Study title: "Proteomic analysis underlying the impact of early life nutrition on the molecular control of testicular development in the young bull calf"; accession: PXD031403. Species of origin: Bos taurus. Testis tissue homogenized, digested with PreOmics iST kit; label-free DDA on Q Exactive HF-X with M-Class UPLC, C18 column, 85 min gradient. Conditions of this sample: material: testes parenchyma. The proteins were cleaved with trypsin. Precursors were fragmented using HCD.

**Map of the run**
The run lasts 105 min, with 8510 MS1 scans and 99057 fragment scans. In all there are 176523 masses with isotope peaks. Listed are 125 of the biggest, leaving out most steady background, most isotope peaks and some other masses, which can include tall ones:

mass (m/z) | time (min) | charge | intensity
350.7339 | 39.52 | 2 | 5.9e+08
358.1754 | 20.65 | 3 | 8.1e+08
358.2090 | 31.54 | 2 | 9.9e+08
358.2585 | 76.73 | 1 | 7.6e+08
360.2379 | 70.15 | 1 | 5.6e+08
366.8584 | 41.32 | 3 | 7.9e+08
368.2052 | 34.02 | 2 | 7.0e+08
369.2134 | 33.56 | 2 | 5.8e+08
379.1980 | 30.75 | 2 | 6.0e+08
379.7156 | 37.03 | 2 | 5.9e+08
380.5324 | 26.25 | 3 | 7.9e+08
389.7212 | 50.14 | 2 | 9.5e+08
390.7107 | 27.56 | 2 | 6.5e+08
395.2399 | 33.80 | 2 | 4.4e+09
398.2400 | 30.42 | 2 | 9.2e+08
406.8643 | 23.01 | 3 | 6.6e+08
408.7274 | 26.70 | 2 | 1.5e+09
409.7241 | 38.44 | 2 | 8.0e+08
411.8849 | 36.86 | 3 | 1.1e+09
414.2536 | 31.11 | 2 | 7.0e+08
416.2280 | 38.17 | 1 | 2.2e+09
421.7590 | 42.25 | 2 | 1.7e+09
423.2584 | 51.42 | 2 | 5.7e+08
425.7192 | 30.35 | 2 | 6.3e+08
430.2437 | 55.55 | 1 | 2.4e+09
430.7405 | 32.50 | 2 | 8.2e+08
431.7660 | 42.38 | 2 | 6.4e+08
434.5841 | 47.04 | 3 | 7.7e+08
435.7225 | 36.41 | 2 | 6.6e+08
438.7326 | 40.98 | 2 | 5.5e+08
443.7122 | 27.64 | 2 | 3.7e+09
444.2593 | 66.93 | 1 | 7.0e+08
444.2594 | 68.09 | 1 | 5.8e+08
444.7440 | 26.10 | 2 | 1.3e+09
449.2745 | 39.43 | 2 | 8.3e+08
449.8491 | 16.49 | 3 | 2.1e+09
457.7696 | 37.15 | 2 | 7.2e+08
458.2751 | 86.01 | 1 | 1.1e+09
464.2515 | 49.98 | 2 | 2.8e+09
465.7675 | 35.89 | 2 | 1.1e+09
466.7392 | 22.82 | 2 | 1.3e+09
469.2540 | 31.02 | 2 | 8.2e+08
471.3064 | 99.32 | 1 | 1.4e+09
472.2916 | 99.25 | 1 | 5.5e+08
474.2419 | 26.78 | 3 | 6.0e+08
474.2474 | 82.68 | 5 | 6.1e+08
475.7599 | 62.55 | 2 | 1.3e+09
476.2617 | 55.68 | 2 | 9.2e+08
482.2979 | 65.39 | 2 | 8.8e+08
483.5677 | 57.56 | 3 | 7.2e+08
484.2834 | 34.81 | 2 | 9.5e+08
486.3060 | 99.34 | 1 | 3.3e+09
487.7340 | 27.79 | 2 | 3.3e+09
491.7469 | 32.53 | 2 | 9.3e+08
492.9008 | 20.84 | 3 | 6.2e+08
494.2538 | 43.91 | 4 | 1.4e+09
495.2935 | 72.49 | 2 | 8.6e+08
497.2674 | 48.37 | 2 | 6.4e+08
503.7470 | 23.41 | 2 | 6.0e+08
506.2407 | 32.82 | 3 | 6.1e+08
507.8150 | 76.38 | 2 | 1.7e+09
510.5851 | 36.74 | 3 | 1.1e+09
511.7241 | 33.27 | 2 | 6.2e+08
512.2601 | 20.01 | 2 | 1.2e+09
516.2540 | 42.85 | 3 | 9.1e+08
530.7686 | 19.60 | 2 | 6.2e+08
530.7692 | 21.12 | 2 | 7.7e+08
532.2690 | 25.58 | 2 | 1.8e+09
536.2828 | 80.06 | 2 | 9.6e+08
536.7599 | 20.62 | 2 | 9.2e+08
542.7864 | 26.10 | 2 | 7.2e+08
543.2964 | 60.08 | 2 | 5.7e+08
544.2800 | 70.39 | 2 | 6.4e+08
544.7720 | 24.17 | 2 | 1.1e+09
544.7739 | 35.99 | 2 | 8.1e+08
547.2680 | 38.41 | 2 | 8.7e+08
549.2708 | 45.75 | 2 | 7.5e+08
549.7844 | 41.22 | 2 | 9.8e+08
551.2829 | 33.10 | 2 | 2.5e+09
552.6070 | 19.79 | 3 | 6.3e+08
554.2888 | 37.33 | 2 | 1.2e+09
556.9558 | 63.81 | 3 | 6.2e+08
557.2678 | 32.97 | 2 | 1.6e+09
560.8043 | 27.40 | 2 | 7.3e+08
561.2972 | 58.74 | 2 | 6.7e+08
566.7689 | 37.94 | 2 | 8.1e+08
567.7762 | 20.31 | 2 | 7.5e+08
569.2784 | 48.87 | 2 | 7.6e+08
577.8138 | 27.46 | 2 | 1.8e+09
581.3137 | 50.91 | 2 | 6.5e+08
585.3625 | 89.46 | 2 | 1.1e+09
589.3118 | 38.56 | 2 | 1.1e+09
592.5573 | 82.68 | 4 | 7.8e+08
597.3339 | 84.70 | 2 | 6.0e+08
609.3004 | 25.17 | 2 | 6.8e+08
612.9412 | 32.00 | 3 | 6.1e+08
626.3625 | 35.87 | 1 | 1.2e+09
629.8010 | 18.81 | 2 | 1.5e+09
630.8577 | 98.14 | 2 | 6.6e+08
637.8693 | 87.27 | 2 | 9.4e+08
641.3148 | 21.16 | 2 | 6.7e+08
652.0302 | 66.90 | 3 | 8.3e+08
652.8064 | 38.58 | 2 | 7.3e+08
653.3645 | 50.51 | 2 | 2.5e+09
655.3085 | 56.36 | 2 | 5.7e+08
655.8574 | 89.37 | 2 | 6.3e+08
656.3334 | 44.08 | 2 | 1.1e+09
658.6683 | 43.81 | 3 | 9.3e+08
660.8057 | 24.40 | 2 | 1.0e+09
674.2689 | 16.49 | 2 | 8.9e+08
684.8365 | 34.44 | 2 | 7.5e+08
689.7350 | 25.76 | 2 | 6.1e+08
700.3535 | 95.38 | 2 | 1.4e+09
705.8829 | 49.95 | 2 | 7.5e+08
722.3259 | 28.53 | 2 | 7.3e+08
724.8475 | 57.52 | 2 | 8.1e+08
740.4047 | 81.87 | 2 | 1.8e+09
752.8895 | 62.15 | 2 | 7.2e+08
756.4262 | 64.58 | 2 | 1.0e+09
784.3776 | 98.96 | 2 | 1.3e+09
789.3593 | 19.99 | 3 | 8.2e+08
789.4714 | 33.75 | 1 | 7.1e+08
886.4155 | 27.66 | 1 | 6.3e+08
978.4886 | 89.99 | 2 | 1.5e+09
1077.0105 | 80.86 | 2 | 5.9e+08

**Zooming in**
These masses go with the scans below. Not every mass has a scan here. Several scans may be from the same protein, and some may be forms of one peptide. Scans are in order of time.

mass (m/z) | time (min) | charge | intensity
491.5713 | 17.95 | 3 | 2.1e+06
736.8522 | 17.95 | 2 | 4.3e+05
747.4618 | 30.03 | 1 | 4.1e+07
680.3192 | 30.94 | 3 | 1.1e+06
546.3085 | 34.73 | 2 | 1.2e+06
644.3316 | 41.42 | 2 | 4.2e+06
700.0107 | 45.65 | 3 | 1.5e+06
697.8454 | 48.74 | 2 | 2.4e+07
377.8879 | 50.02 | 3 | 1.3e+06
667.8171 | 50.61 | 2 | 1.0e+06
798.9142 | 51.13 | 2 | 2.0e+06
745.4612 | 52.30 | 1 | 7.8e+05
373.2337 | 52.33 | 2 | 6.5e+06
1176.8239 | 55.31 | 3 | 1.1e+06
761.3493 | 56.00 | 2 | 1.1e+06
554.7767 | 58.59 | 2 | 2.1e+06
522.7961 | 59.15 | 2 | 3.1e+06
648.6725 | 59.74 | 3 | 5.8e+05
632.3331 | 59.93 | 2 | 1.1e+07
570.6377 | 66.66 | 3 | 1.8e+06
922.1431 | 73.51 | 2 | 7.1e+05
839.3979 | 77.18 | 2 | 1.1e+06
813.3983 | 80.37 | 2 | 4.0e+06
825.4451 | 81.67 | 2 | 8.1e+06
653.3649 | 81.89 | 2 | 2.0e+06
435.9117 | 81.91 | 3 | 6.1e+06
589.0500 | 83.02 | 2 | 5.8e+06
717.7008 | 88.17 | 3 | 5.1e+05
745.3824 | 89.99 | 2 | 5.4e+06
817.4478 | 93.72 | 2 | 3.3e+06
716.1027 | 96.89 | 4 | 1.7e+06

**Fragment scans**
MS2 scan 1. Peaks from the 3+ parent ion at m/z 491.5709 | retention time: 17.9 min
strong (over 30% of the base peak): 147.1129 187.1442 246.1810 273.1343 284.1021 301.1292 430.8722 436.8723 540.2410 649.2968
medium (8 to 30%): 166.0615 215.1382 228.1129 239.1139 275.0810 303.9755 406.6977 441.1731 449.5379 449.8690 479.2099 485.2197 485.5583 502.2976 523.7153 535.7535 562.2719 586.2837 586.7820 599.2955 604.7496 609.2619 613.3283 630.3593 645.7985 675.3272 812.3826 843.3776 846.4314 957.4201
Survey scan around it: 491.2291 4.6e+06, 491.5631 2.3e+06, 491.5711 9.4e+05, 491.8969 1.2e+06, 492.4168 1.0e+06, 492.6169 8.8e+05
Labelled peaks:
147.1129 → y1 +K
502.2976 → y4 +QNL
630.3593 → y5 +Q
846.4314 → y7 +SE
239.1139 → b2 +TH
441.1731 → b4 +SD
540.2410 → b5 +V
613.3283 → y5-NH3
609.2619 → b6-H2O
Call: THSDVSSEQQNLK
Confidence in the match: very strong
Protein: Glucocorticoid receptor (NR3C1, A0A3Q1M7I4)

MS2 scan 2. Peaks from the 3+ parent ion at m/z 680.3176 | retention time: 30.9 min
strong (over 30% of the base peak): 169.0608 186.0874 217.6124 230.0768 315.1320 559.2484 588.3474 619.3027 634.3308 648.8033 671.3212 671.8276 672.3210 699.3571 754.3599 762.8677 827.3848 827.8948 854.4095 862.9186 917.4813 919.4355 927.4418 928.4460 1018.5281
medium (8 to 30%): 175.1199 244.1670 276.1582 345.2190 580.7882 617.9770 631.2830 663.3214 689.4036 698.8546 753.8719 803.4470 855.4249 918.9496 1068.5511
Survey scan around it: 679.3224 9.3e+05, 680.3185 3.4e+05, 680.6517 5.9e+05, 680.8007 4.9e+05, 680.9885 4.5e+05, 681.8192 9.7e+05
Labelled peaks:
175.1199 → y1 +R
345.2190 → y3 +VA
854.4095 → y7
1068.5511 → y9 +TI
634.3308 → y11^2 +AQ
698.8546 → y12^2 +E
762.8677 → y13^2 +Q
827.3848 → y14^2 +E
862.9186 → y15^2 +A
927.4418 → y16^2 +E
186.0874 → b2 +GQ
315.1320 → b3 +E
699.3571 → y6-H2O
753.8719 → y13-H2O^2
754.3599 → y13-NH3^2
169.0608 → b2-NH3
Call: GQEAEQEAQTIHEENVAR
Confidence in the match: very strong
Protein: RNA polymerase II-associated protein 1 (RPAP1, A0JN53)
Another precursor seems to contribute: DNITNNTAAATVR/2 at m/z 680.84, with b2 230.0768, y6 588.3474, y8 803.4470, y9 917.4813, y10 1018.5281

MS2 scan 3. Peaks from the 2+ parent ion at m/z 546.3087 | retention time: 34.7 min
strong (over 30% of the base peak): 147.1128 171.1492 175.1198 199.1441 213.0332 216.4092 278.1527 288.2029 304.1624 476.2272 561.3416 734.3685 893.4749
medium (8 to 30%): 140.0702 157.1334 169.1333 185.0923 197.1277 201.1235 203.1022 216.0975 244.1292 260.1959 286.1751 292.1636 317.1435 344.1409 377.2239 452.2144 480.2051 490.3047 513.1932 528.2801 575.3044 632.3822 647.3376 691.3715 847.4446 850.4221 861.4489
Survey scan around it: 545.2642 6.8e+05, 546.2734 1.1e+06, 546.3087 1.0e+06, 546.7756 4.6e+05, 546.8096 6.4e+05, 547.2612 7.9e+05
Labelled peaks:
286.1751 → y3 +PVA
691.3715 → y6 +NYK
893.4749 → y8 +TT
199.1441 → b2 +VV
171.1492 → a2
Call: VVTTNYKPVA
Confidence in the match: weak
Protein: General transcription factor IIF subunit 2 (GTF2F2, Q2T9L9), if the peptide is right

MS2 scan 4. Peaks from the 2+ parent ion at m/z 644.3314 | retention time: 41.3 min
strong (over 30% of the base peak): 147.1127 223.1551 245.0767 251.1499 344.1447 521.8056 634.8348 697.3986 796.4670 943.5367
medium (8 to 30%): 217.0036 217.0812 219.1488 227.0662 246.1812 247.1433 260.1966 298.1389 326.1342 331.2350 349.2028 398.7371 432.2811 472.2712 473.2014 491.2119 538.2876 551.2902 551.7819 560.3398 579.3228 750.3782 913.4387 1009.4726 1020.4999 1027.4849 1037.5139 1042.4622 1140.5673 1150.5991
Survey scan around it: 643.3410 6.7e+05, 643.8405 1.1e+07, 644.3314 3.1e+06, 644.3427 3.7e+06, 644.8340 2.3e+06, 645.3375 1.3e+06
Labelled peaks:
147.1127 → y1 +K
246.1812 → y2 +V
538.2876 → y4 +YE
1037.5139 → y8
1150.5991 → y9 +L
251.1499 → b2 +HL
750.3782 → b6
913.4387 → b7 +Y
223.1551 → a2
Call: HLQEEIYEVK
Confidence in the match: very strong
Protein: Inhibitor of nuclear factor kappa-B kinase-interacting protein (IKBIP, A2VE53)

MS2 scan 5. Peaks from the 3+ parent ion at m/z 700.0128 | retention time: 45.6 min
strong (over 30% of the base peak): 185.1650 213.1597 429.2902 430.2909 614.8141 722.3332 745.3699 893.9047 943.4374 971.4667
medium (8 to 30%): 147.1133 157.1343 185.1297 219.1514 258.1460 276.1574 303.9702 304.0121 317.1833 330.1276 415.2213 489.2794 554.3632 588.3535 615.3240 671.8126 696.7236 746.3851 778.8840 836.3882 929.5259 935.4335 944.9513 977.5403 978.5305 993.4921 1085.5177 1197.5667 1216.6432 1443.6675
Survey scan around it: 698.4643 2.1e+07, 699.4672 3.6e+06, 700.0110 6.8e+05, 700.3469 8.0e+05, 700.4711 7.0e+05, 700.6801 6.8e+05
Labelled peaks:
147.1133 → y1 +K
276.1574 → y2 +E
745.3699 → y6
971.4667 → y8 +PE
1085.5177 → y9 +N
671.8126 → y11^2 +EQ
1443.6675 → y12 +T
722.3332 → y12^2
778.8840 → y13^2 +I
836.3882 → y14^2 +D
893.9047 → y15^2 +D
943.4374 → y16^2 +V
213.1597 → b2 +IV
258.1460 → y2-H2O
185.1650 → a2
330.1276 → internal VDD
Call: IVVDDITEQNPEPKDEEK
Confidence in the match: very strong
Protein: LAS1 like ribosome biogenesis factor (LAS1L, A0AAA9SQQ3)

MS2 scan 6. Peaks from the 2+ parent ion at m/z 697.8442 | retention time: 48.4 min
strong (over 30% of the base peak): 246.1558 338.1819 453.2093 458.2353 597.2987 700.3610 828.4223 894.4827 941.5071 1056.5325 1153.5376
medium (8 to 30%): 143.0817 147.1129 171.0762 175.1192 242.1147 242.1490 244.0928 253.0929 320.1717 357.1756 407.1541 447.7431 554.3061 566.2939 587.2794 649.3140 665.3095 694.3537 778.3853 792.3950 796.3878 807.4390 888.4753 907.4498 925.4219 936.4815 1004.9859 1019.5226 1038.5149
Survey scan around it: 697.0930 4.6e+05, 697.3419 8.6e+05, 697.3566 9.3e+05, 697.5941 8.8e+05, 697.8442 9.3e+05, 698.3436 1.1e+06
Labelled peaks:
147.1129 → y1 +K
649.3140 → y7
796.3878 → y8 +F
925.4219 → y9 +E
1038.5149 → y10 +L
1153.5376 → y11 +D
242.1490 → b2 +LQ
357.1756 → b3 +D
778.3853 → y8-H2O
Call: LQDLEFSSGSPSK
Confidence in the match: very strong
Protein: Glucocorticoid receptor (NR3C1, A0A3Q1M7I4)

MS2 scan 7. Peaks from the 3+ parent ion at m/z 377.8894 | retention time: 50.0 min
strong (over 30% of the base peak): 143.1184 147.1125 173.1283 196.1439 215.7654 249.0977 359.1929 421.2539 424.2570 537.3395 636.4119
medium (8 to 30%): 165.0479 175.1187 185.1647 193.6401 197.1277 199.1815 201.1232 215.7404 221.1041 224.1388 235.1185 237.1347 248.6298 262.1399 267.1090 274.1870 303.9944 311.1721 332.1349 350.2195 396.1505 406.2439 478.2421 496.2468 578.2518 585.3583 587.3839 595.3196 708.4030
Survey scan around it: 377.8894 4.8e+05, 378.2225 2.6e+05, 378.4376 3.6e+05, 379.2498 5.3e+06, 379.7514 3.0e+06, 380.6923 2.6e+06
Labelled peaks:
147.1125 → y1 +K
262.1399 → y2 +D
359.1929 → y3 +P
496.2468 → y4 +H
248.6298 → y4^2
595.3196 → y5 +V
708.4030 → y6 +L
311.1721 → b3 +QLS(-h2o)
424.2570 → b4 +I
537.3395 → b5 +L
636.4119 → b6 +V
478.2421 → y4-H2O
224.1388 → b2-H2O
406.2439 → b4-H2O
235.1185 → internal HP
237.1347 → internal VH
350.2195 → internal LVH
Call: QLS(-h2o)ILVHPDK
Confidence in the match: strong
Protein: DnaJ homolog subfamily C member 8 (DNAJC8, A0AAA9SZA4)

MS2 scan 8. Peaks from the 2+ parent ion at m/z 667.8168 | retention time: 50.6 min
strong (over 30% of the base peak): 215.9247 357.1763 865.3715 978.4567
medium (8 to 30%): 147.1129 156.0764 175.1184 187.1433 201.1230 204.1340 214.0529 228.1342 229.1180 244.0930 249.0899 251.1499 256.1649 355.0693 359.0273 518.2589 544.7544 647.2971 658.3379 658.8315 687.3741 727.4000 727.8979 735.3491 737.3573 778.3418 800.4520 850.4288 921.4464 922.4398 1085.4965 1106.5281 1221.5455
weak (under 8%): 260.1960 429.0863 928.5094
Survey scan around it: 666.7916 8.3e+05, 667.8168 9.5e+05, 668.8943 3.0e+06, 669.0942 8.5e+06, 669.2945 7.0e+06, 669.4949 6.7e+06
Labelled peaks:
175.1184 → y1 +R
518.2589 → y4 +EVD
647.2971 → y5 +E
778.3418 → y6 +M
865.3715 → y7 +S
978.4567 → y8 +I
1106.5281 → y9 +Q
1221.5455 → y10 +D
229.1180 → b2 +ID
357.1763 → b3 +Q
544.7544 → y9-H2O^2
201.1230 → a2
244.0930 → internal DQ
Call: IDQISMEEVDR
Confidence in the match: very strong
Protein: Developmentally-regulated GTP-binding protein 2 (DRG2, Q58D56)

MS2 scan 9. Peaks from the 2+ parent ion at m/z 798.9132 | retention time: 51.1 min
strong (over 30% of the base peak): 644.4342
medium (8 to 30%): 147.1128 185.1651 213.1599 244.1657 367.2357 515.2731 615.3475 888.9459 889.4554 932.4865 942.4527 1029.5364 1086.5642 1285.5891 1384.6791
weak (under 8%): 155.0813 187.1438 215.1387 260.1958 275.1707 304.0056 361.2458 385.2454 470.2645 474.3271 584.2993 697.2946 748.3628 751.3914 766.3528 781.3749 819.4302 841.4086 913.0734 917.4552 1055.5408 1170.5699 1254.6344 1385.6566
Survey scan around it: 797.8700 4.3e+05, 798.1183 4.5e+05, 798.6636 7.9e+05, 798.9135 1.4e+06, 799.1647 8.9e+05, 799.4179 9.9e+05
Against scan 5, the neutral mass is about 501.20 Da lighter. The peaks in common include that scan's b2 and y1. Shifted by that mass: scan 5's y6 to 244.1657 (y2 here), y8 to 470.2645 (y4 here), y9 to 584.2993 (y5 here), y12 to 942.4527 (y8 here).
Labelled peaks:
147.1128 → y1 +K
244.1657 → y2 +P
470.2645 → y4 +PE
584.2993 → y5 +N
841.4086 → y7 +EQ
942.4527 → y8 +T
1055.5408 → y9 +I
1170.5699 → y10 +D
1285.5891 → y11 +D
1384.6791 → y12 +V
213.1599 → b2 +IV
185.1651 → a2
Call: IVVDDITEQNPEPK
Confidence in the match: very strong
Protein: LAS1 like ribosome biogenesis factor (LAS1L, A0AAA9SQQ3)

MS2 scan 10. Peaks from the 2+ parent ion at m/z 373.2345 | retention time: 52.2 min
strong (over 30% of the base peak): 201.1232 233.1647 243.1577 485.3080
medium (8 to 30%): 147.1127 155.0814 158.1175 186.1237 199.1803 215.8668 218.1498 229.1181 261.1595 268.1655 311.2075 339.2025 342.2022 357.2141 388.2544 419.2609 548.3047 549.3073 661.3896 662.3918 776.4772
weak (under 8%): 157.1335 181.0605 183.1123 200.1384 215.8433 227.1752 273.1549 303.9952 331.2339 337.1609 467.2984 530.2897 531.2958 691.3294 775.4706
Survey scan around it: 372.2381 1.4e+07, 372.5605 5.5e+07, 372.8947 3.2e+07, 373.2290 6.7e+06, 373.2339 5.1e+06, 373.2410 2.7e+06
Labelled peaks:
147.1127 → y1 +K
218.1498 → y2 +A
331.2339 → y3 +L
388.2544 → y4 +G
485.3080 → y5 +P
243.1577 → y5^2
261.1595 → b2 +FL
200.1384 → y2-H2O
201.1232 → y2-NH3
233.1647 → a2
155.0814 → internal PG
268.1655 → internal LPG
339.2025 → internal PGLA
Call: FLPGLAK
Confidence in the match: very strong
Protein: Lysosomal protective protein (CTSA, Q3MI05)
Another precursor seems to contribute: ILDLIESGKK/3 at m/z 372.56, with b2 227.1752, b3 342.2022, y4 419.2609, y5 548.3047, y6 661.3896

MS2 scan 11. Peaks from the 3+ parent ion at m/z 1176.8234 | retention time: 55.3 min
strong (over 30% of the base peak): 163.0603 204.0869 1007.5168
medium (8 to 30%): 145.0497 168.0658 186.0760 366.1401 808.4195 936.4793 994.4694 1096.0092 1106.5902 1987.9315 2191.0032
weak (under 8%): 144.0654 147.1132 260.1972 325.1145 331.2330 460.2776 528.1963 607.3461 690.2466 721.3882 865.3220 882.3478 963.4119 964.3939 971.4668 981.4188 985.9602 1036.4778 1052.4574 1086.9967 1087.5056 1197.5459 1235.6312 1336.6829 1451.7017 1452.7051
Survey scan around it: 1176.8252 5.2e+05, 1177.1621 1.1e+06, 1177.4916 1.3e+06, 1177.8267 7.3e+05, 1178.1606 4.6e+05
Labelled peaks:
147.1132 → y1 +K
260.1972 → y2 +L
331.2330 → y3 +A
460.2776 → y4 +E
607.3461 → y5 +F
721.3882 → y6 +N
808.4195 → y7 +S
936.4793 → y8 +Q
1007.5168 → y9 +A
1106.5902 → y10 +V
1235.6312 → y11 +E
1336.6829 → y12 +T
1451.7017 → y13 +D
882.3478 → b8
981.4188 → b9 +V
1052.4574 → b10 +A
865.3220 → b8-NH3
963.4119 → b9-H2O
964.3939 → b9-NH3
144.0654 → oxonium HexNAc fragment
168.0658 → oxonium HexNAc-2H2O
186.0760 → oxonium HexNAc-H2O
204.0869 → oxonium HexNAc
366.1401 → oxonium HexHexNAc
528.1963 → oxonium Hex2HexNAc
994.4694 → Y0^2
1096.0092 → Y1^2
1197.5459 → Y2^2
1987.9315 → Y0
2191.0032 → Y1
1452.7051 → y13+i
Call: SYATN(HexNAc2Hex7)DTEVAQSNFEALK
Confidence in the match: strong
Protein: Lysosomal protective protein (CTSA, Q3MI05)

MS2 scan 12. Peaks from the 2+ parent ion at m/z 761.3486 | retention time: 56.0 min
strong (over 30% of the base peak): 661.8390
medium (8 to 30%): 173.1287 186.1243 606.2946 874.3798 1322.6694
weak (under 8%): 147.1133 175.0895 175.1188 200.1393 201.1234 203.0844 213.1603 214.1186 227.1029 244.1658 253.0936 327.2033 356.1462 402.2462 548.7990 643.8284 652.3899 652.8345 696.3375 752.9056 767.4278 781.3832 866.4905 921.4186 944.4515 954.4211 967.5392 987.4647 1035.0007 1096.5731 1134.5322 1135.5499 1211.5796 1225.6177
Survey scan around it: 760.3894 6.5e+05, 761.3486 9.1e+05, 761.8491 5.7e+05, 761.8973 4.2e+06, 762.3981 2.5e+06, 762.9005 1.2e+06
Labelled peaks:
147.1133 → y1 +K
874.3798 → y7
987.4647 → y8 +L
1134.5322 → y9 +F
203.0844 → b2 +AM
175.0895 → a2
Call: AMGQFLPDEEQEK
Confidence in the match: strong
Protein: LAS1 like ribosome biogenesis factor (LAS1L, A0AAA9SQQ3)

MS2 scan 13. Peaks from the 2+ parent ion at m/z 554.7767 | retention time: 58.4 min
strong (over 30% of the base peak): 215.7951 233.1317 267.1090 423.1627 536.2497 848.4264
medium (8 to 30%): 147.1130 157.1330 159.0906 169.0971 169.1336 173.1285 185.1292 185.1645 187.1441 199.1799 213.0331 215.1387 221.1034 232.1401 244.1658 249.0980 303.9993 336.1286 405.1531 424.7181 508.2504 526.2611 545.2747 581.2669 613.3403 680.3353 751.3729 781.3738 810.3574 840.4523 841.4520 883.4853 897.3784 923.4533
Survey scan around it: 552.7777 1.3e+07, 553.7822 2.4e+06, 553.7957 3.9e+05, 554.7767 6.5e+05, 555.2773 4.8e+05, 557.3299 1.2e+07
Labelled peaks:
232.1401 → y2 +GR
581.2669 → y5 +SFD
680.3353 → y6 +V
751.3729 → y7 +A
848.4264 → y8 +P
424.7181 → y8^2
233.1317 → a2
Call: M(ox)LPAVSFDGR
Confidence in the match: very strong
Protein: UDP-N-acetylglucosamine pyrophosphorylase 1 like 1 (UAP1L1, A0AAA9SCQ9)

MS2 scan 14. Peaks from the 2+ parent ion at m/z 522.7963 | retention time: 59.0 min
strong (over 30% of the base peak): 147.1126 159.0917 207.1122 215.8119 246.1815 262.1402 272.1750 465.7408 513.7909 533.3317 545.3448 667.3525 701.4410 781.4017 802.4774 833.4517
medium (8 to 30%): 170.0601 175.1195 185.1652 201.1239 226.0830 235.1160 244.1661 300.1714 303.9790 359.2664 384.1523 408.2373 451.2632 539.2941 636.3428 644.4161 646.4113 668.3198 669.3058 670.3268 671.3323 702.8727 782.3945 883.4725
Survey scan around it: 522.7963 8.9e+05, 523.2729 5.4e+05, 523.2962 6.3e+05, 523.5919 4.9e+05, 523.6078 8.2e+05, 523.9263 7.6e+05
Labelled peaks:
147.1126 → y1 +K
246.1815 → y2 +V
359.2664 → y3 +L
545.3448 → y4 +W
644.4161 → y5 +V
701.4410 → y6 +G
802.4774 → y7 +T
226.0830 → b2-NH3
384.1523 → b4-NH3
668.3198 → b6-H2O
669.3058 → b6-NH3
781.4017 → b7-H2O
782.3945 → b7-NH3
513.7909 → prec-H2O^2
272.1750 → internal WL-CO
300.1714 → internal WL
159.0917 → imm(W)
Call: QNTGVWLVK
Confidence in the match: very strong
Protein: General transcription factor IIF subunit 2 (GTF2F2, Q2T9L9)

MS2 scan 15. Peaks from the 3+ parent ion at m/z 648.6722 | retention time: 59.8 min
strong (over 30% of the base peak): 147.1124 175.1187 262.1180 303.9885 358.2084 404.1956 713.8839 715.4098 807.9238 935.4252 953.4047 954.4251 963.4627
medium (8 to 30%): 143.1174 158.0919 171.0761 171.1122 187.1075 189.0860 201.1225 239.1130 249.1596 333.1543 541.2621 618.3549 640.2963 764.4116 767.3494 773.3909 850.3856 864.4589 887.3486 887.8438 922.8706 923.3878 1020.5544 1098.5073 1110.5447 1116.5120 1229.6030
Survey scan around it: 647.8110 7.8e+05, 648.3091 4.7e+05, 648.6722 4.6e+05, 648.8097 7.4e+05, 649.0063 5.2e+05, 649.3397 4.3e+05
Labelled peaks:
175.1187 → y1 +R
618.3549 → y6
715.4098 → y7 +P
358.2084 → y7^2
713.8839 → y13^2
764.4116 → y14^2 +T
807.9238 → y15^2 +S
864.4589 → y16^2 +L
1116.5120 → b10
1229.6030 → b11 +I
158.0919 → y1-NH3
1098.5073 → b10-H2O
189.0860 → a2
143.1174 → internal LG-CO
171.1122 → internal LG
187.1075 → internal SV
201.1225 → internal SL
Call: ESLSTPSREEIPSSVLGR
Confidence in the match: strong
Protein: Glucocorticoid receptor (NR3C1, A0A3Q1M7I4)

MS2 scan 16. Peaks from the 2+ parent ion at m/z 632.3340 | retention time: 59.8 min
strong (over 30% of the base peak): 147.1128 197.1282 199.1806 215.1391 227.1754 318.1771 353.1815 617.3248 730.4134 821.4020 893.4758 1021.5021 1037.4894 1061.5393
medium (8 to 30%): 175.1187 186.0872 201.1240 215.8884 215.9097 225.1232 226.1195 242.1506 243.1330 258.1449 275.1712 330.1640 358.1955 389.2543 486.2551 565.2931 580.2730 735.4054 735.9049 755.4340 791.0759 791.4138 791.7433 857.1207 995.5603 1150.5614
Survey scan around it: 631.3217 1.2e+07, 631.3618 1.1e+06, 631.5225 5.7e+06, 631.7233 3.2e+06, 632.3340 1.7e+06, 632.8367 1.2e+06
Labelled peaks:
147.1128 → y1 +K
580.2730 → y5
1037.4894 → y9
227.1754 → b2 +IL
199.1806 → a2
330.1640 → internal LSE
Call: ILSELQGDFNK
Confidence in the match: strong
Protein: Inhibitor of nuclear factor kappa-B kinase-interacting protein (IKBIP, A2VE53)
Another precursor seems to contribute: ELQYIDAIGNK/2 at m/z 632.33, with b2 243.1330, y3 318.1771, y6 617.3248, y7 730.4134, y8 893.4758

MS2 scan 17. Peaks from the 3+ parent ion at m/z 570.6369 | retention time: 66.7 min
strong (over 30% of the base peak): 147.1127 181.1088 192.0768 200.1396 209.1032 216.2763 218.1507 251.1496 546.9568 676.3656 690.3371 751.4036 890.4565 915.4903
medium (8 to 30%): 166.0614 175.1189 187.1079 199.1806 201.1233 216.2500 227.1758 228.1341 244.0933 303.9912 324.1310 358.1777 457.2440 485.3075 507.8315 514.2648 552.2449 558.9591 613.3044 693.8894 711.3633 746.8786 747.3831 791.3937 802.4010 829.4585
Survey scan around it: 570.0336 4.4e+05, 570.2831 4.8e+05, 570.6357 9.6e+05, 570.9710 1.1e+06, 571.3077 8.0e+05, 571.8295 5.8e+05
Compared with scan 10, this peptide measures about 964.43 Da heavier. Shared peaks include scan 10's y1, y2 and y5.
Labelled peaks:
147.1127 → y1 +K
218.1507 → y2 +A
485.3075 → y5 +PGL
507.8315 → y9^2
693.8894 → y12^2 +QDE
751.4036 → y13^2 +D
546.9568 → y14^3 +H
209.1032 → b2 +AH
324.1310 → b3 +D
613.3044 → b10^2
690.3371 → b12^2 +PG
746.8786 → b13^2 +L
200.1396 → y2-H2O
201.1233 → y2-NH3
181.1088 → a2
244.0933 → internal DQ
514.2648 → internal DEIR
747.3831 → b13^2+i
Call: AHDQDEIRFLPGLAK
Confidence in the match: very strong
Protein: Lysosomal protective protein (CTSA, Q3MI05)

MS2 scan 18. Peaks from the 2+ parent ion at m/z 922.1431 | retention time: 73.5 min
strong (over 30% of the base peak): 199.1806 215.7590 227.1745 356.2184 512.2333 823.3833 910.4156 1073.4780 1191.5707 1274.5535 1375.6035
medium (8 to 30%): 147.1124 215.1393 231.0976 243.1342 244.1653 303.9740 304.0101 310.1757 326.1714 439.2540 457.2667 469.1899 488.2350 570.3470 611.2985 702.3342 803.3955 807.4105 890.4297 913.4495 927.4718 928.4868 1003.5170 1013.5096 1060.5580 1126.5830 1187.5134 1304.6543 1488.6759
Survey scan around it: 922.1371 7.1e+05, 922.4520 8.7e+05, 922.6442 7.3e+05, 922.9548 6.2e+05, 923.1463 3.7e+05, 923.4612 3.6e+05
Labelled peaks: -
Call: unknown
A peptide near this m/z would explain some peaks: LLELTSNYSPDVSDYK/2 at m/z 922.46, with y1 147.1124, b2 227.1745, y2 310.1757, b3 356.2184, y4 512.2333, b5 570.3470, y7 823.3833, y8 910.4156, y9 1073.4780, y10 1187.5134, y11 1274.5535, y12 1375.6035, y13 1488.6759

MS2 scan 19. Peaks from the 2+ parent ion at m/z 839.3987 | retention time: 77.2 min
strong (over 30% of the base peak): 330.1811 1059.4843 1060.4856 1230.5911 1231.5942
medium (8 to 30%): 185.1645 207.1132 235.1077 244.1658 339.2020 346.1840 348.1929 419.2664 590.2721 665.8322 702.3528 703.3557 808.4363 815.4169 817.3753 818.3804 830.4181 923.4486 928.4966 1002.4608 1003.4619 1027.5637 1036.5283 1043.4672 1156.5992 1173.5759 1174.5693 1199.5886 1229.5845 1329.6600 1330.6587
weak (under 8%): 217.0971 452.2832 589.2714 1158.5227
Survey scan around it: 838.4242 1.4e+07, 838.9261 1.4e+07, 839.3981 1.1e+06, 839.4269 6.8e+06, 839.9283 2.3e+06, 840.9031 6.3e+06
Labelled peaks:
244.1658 → y2 +PK
815.4169 → y7
928.4966 → y8 +L
1027.5637 → y9 +V
1156.5992 → y10 +E
Call: AGDDYEVLELDDVPK
Confidence in the match: strong
Protein: RING-type E3 ubiquitin transferase (PJA2, A6QR43)
Another precursor seems to contribute: FSLVGIGGQDLNEGNR/2 at m/z 838.42, with b2 235.1077, y3 346.1840, b3 348.1929, y5 589.2714, y6 702.3528, y7 817.3753, y9 1002.4608, y10 1059.4843, y12 1229.5845, b13 1330.6587

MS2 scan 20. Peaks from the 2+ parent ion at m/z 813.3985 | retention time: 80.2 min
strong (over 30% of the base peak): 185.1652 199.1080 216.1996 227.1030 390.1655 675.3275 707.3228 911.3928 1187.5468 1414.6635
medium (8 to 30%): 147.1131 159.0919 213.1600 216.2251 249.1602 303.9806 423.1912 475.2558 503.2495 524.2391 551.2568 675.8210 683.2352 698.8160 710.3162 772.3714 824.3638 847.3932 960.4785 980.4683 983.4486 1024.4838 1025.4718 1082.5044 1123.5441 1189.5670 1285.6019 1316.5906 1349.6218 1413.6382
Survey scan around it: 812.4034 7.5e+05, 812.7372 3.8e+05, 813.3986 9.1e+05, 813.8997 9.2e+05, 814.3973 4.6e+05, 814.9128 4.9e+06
Labelled peaks:
147.1131 → y1 +K
423.1912 → y3 +M(ox)E
524.2391 → y4 +T
710.3162 → y5 +W
824.3638 → y6 +N
911.3928 → y7 +S
1024.4838 → y8 +L
1187.5468 → y9 +Y
1316.5906 → y10 +E
1413.6382 → y11 +P
707.3228 → y11^2
213.1600 → b2 +VL
847.3932 → y7-CH4SO
960.4785 → y8-CH4SO
1123.5441 → y9-CH4SO
675.3275 → y11-CH4SO^2
698.8160 → y11-NH3^2
185.1652 → a2
199.1080 → internal PE-CO
227.1030 → internal PE
390.1655 → internal PEY
503.2495 → internal LPEY
159.0919 → imm(W)
Call: VLPEYLSNWTM(ox)EK
Confidence in the match: very strong
Protein: Apoptosis-inducing factor 1, mitochondrial (AIFM1, E1BJA2)

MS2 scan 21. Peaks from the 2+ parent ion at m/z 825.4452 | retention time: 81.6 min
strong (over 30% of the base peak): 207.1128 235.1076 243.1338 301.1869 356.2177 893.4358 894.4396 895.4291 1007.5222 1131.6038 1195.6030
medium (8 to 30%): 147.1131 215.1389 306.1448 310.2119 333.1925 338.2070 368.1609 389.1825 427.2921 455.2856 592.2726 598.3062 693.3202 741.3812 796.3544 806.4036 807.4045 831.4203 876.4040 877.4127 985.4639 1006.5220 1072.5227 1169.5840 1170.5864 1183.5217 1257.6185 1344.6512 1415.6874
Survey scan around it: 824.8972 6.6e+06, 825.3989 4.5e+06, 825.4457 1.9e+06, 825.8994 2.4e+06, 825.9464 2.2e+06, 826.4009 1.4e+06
Labelled peaks:
147.1131 → y1 +K
301.1869 → y3 +PG
985.4639 → y9
1195.6030 → y11 +PL
598.3062 → y11^2
243.1338 → b2 +EL
356.2177 → b3 +L
455.2856 → b4 +V
1131.6038 → y11-CH4SO
338.2070 → b3-H2O
215.1389 → a2
427.2921 → a4
310.2119 → internal LVP
Call: ELLVPLTSSM(ox)YVPGK
Confidence in the match: strong
Protein: Prefoldin subunit 5 (PFDN5, Q8HYI9)

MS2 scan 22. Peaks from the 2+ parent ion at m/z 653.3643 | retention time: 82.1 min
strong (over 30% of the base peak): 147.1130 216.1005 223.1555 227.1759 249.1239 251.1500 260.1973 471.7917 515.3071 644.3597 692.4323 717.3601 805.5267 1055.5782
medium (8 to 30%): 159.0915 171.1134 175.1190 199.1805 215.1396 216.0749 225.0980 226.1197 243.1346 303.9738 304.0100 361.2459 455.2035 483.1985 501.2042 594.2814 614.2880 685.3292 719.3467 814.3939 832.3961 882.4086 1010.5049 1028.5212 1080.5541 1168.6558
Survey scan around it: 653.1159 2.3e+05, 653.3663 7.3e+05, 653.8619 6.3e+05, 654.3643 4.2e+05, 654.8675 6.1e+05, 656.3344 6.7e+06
Labelled peaks:
147.1130 → y1 +K
260.1973 → y2 +I
361.2459 → y3 +T
692.4323 → y6 +AFL
805.5267 → y7 +I
471.7917 → y8^2 +H
515.3071 → y9^2 +S
501.2042 → b4
614.2880 → b5 +I
685.3292 → b6 +A
832.3961 → b7 +F
483.1985 → b4-H2O
814.3939 → b7-H2O
1028.5212 → b9-H2O
249.1239 → a2
644.3597 → prec-H2O^2
215.1396 → internal LT
223.1555 → internal HI-CO
225.0980 → internal SH
251.1500 → internal HI
Call: EFSHIAFLTIK
Confidence in the match: very strong
Protein: Lysosomal protective protein (CTSA, Q3MI05)

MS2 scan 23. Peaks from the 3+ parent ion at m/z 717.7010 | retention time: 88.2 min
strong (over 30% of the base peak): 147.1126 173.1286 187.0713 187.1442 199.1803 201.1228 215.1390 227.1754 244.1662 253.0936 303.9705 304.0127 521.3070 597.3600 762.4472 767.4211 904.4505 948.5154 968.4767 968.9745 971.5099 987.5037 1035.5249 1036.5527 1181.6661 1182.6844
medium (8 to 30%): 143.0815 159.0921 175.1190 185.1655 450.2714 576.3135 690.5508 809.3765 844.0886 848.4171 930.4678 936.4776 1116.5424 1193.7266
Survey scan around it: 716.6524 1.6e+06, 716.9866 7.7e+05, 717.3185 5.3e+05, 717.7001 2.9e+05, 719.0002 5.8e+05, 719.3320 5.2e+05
Labelled peaks:
147.1126 → y1 +K
450.2714 → y4 +GFV
521.3070 → y5 +A
762.4472 → y7 +QI
948.5154 → y9 +GE
767.4211 → b6
987.5037 → b8 +YG
1116.5424 → b9 +E
159.0921 → imm(W)
Call: RPWLVDYGESGEQIAGFVK
Confidence in the match: very strong
Protein: Lysosomal protective protein (CTSA, Q3MI05)

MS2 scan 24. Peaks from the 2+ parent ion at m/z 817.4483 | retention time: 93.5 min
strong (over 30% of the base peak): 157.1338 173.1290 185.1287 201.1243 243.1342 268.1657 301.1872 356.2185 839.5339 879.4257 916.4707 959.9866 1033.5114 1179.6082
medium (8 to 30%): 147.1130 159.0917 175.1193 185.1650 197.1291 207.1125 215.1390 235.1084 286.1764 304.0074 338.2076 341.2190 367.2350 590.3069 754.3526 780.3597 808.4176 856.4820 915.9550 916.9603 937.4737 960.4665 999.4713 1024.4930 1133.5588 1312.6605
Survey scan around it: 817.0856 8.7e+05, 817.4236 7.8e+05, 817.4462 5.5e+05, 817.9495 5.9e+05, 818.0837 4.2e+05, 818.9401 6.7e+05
Compared with scan 21, the neutral mass is about 15.99 Da lighter. Shared peaks include scan 21's b2, b3, y1 and y3. Moved by the same mass, divided by the ion's charge: scan 21's y11 to 1179.6082, y11^2 to 590.3069.
Labelled peaks:
147.1130 → y1 +K
301.1872 → y3 +PG
1179.6082 → y11
590.3069 → y11^2
243.1342 → b2 +EL
356.2185 → b3 +L
338.2076 → b3-H2O
215.1390 → a2
Call: ELLVPLTSSMYVPGK
Confidence in the match: strong
Protein: Prefoldin subunit 5 (PFDN5, Q8HYI9)

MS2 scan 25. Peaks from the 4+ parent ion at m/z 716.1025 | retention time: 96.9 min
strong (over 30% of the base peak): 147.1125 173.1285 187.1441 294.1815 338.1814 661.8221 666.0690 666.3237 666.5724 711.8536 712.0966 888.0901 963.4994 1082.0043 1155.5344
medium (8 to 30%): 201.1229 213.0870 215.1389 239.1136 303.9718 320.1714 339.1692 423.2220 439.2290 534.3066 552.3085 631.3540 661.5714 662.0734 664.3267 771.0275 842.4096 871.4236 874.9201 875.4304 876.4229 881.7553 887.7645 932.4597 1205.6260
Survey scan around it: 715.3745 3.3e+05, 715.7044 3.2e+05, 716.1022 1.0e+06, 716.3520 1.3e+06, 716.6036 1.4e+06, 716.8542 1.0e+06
Labelled peaks: -
Call: unidentified

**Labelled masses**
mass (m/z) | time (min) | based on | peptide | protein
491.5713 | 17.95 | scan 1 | THSDVSSEQQNLK | NR3C1
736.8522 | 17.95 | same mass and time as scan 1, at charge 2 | THSDVSSEQQNLK | NR3C1
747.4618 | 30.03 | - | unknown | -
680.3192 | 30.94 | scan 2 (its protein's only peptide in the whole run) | GQEAEQEAQTIHEENVAR | RPAP1 (rests on one peptide)
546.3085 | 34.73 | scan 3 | VVTTNYKPVA (uncertain) | GTF2F2, if the peptide is right
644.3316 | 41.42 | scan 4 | HLQEEIYEVK | IKBIP
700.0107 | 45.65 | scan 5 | IVVDDITEQNPEPKDEEK | LAS1L
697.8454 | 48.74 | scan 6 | LQDLEFSSGSPSK | NR3C1
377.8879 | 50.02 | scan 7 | QLS(-h2o)ILVHPDK | DNAJC8
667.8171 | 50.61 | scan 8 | IDQISMEEVDR | DRG2
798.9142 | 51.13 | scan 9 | IVVDDITEQNPEPK | LAS1L
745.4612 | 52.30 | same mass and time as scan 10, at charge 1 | FLPGLAK | CTSA
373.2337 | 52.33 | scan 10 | FLPGLAK | CTSA
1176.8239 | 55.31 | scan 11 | SYATN(HexNAc2Hex7)DTEVAQSNFEALK | CTSA
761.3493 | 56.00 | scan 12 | AMGQFLPDEEQEK | LAS1L
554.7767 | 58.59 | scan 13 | M(ox)LPAVSFDGR | UAP1L1
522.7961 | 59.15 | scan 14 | QNTGVWLVK | GTF2F2
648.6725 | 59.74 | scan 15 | ESLSTPSREEIPSSVLGR | NR3C1
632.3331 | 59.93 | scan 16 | ILSELQGDFNK | IKBIP
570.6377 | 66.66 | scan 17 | AHDQDEIRFLPGLAK | CTSA
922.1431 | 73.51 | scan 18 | unknown | -
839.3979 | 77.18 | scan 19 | AGDDYEVLELDDVPK | PJA2
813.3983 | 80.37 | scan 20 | VLPEYLSNWTM(ox)EK | AIFM1
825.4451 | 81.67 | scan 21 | ELLVPLTSSM(ox)YVPGK | PFDN5
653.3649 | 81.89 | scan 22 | EFSHIAFLTIK | CTSA
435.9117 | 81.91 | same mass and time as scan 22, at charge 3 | EFSHIAFLTIK | CTSA
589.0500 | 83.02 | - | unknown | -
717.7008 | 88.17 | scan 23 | RPWLVDYGESGEQIAGFVK | CTSA
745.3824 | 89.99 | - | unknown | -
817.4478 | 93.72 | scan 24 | ELLVPLTSSMYVPGK | PFDN5
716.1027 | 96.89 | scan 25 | unknown | -

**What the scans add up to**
- Scans 1, 6 and 15: 3 peptides of Glucocorticoid receptor (NR3C1, A0A3Q1M7I4). These scans cover residues 5-22, 160-172 and 199-211 of its 782 residues.
- Scans 4 and 16: 2 peptides of Inhibitor of nuclear factor kappa-B kinase-interacting protein (IKBIP, A2VE53). These scans cover residues 120-129 and 244-254 of its 349 residues.
- Scans 5, 9 and 12: 3 peptides of LAS1 like ribosome biogenesis factor (LAS1L, A0AAA9SQQ3). These scans cover residues 266-283 and 539-551 of its 790 residues.
- Scans 10, 11, 17, 22 and 23: 5 peptides of Lysosomal protective protein (CTSA, Q3MI05). These scans cover residues 28-42, 140-157 and 423-452 of its 479 residues.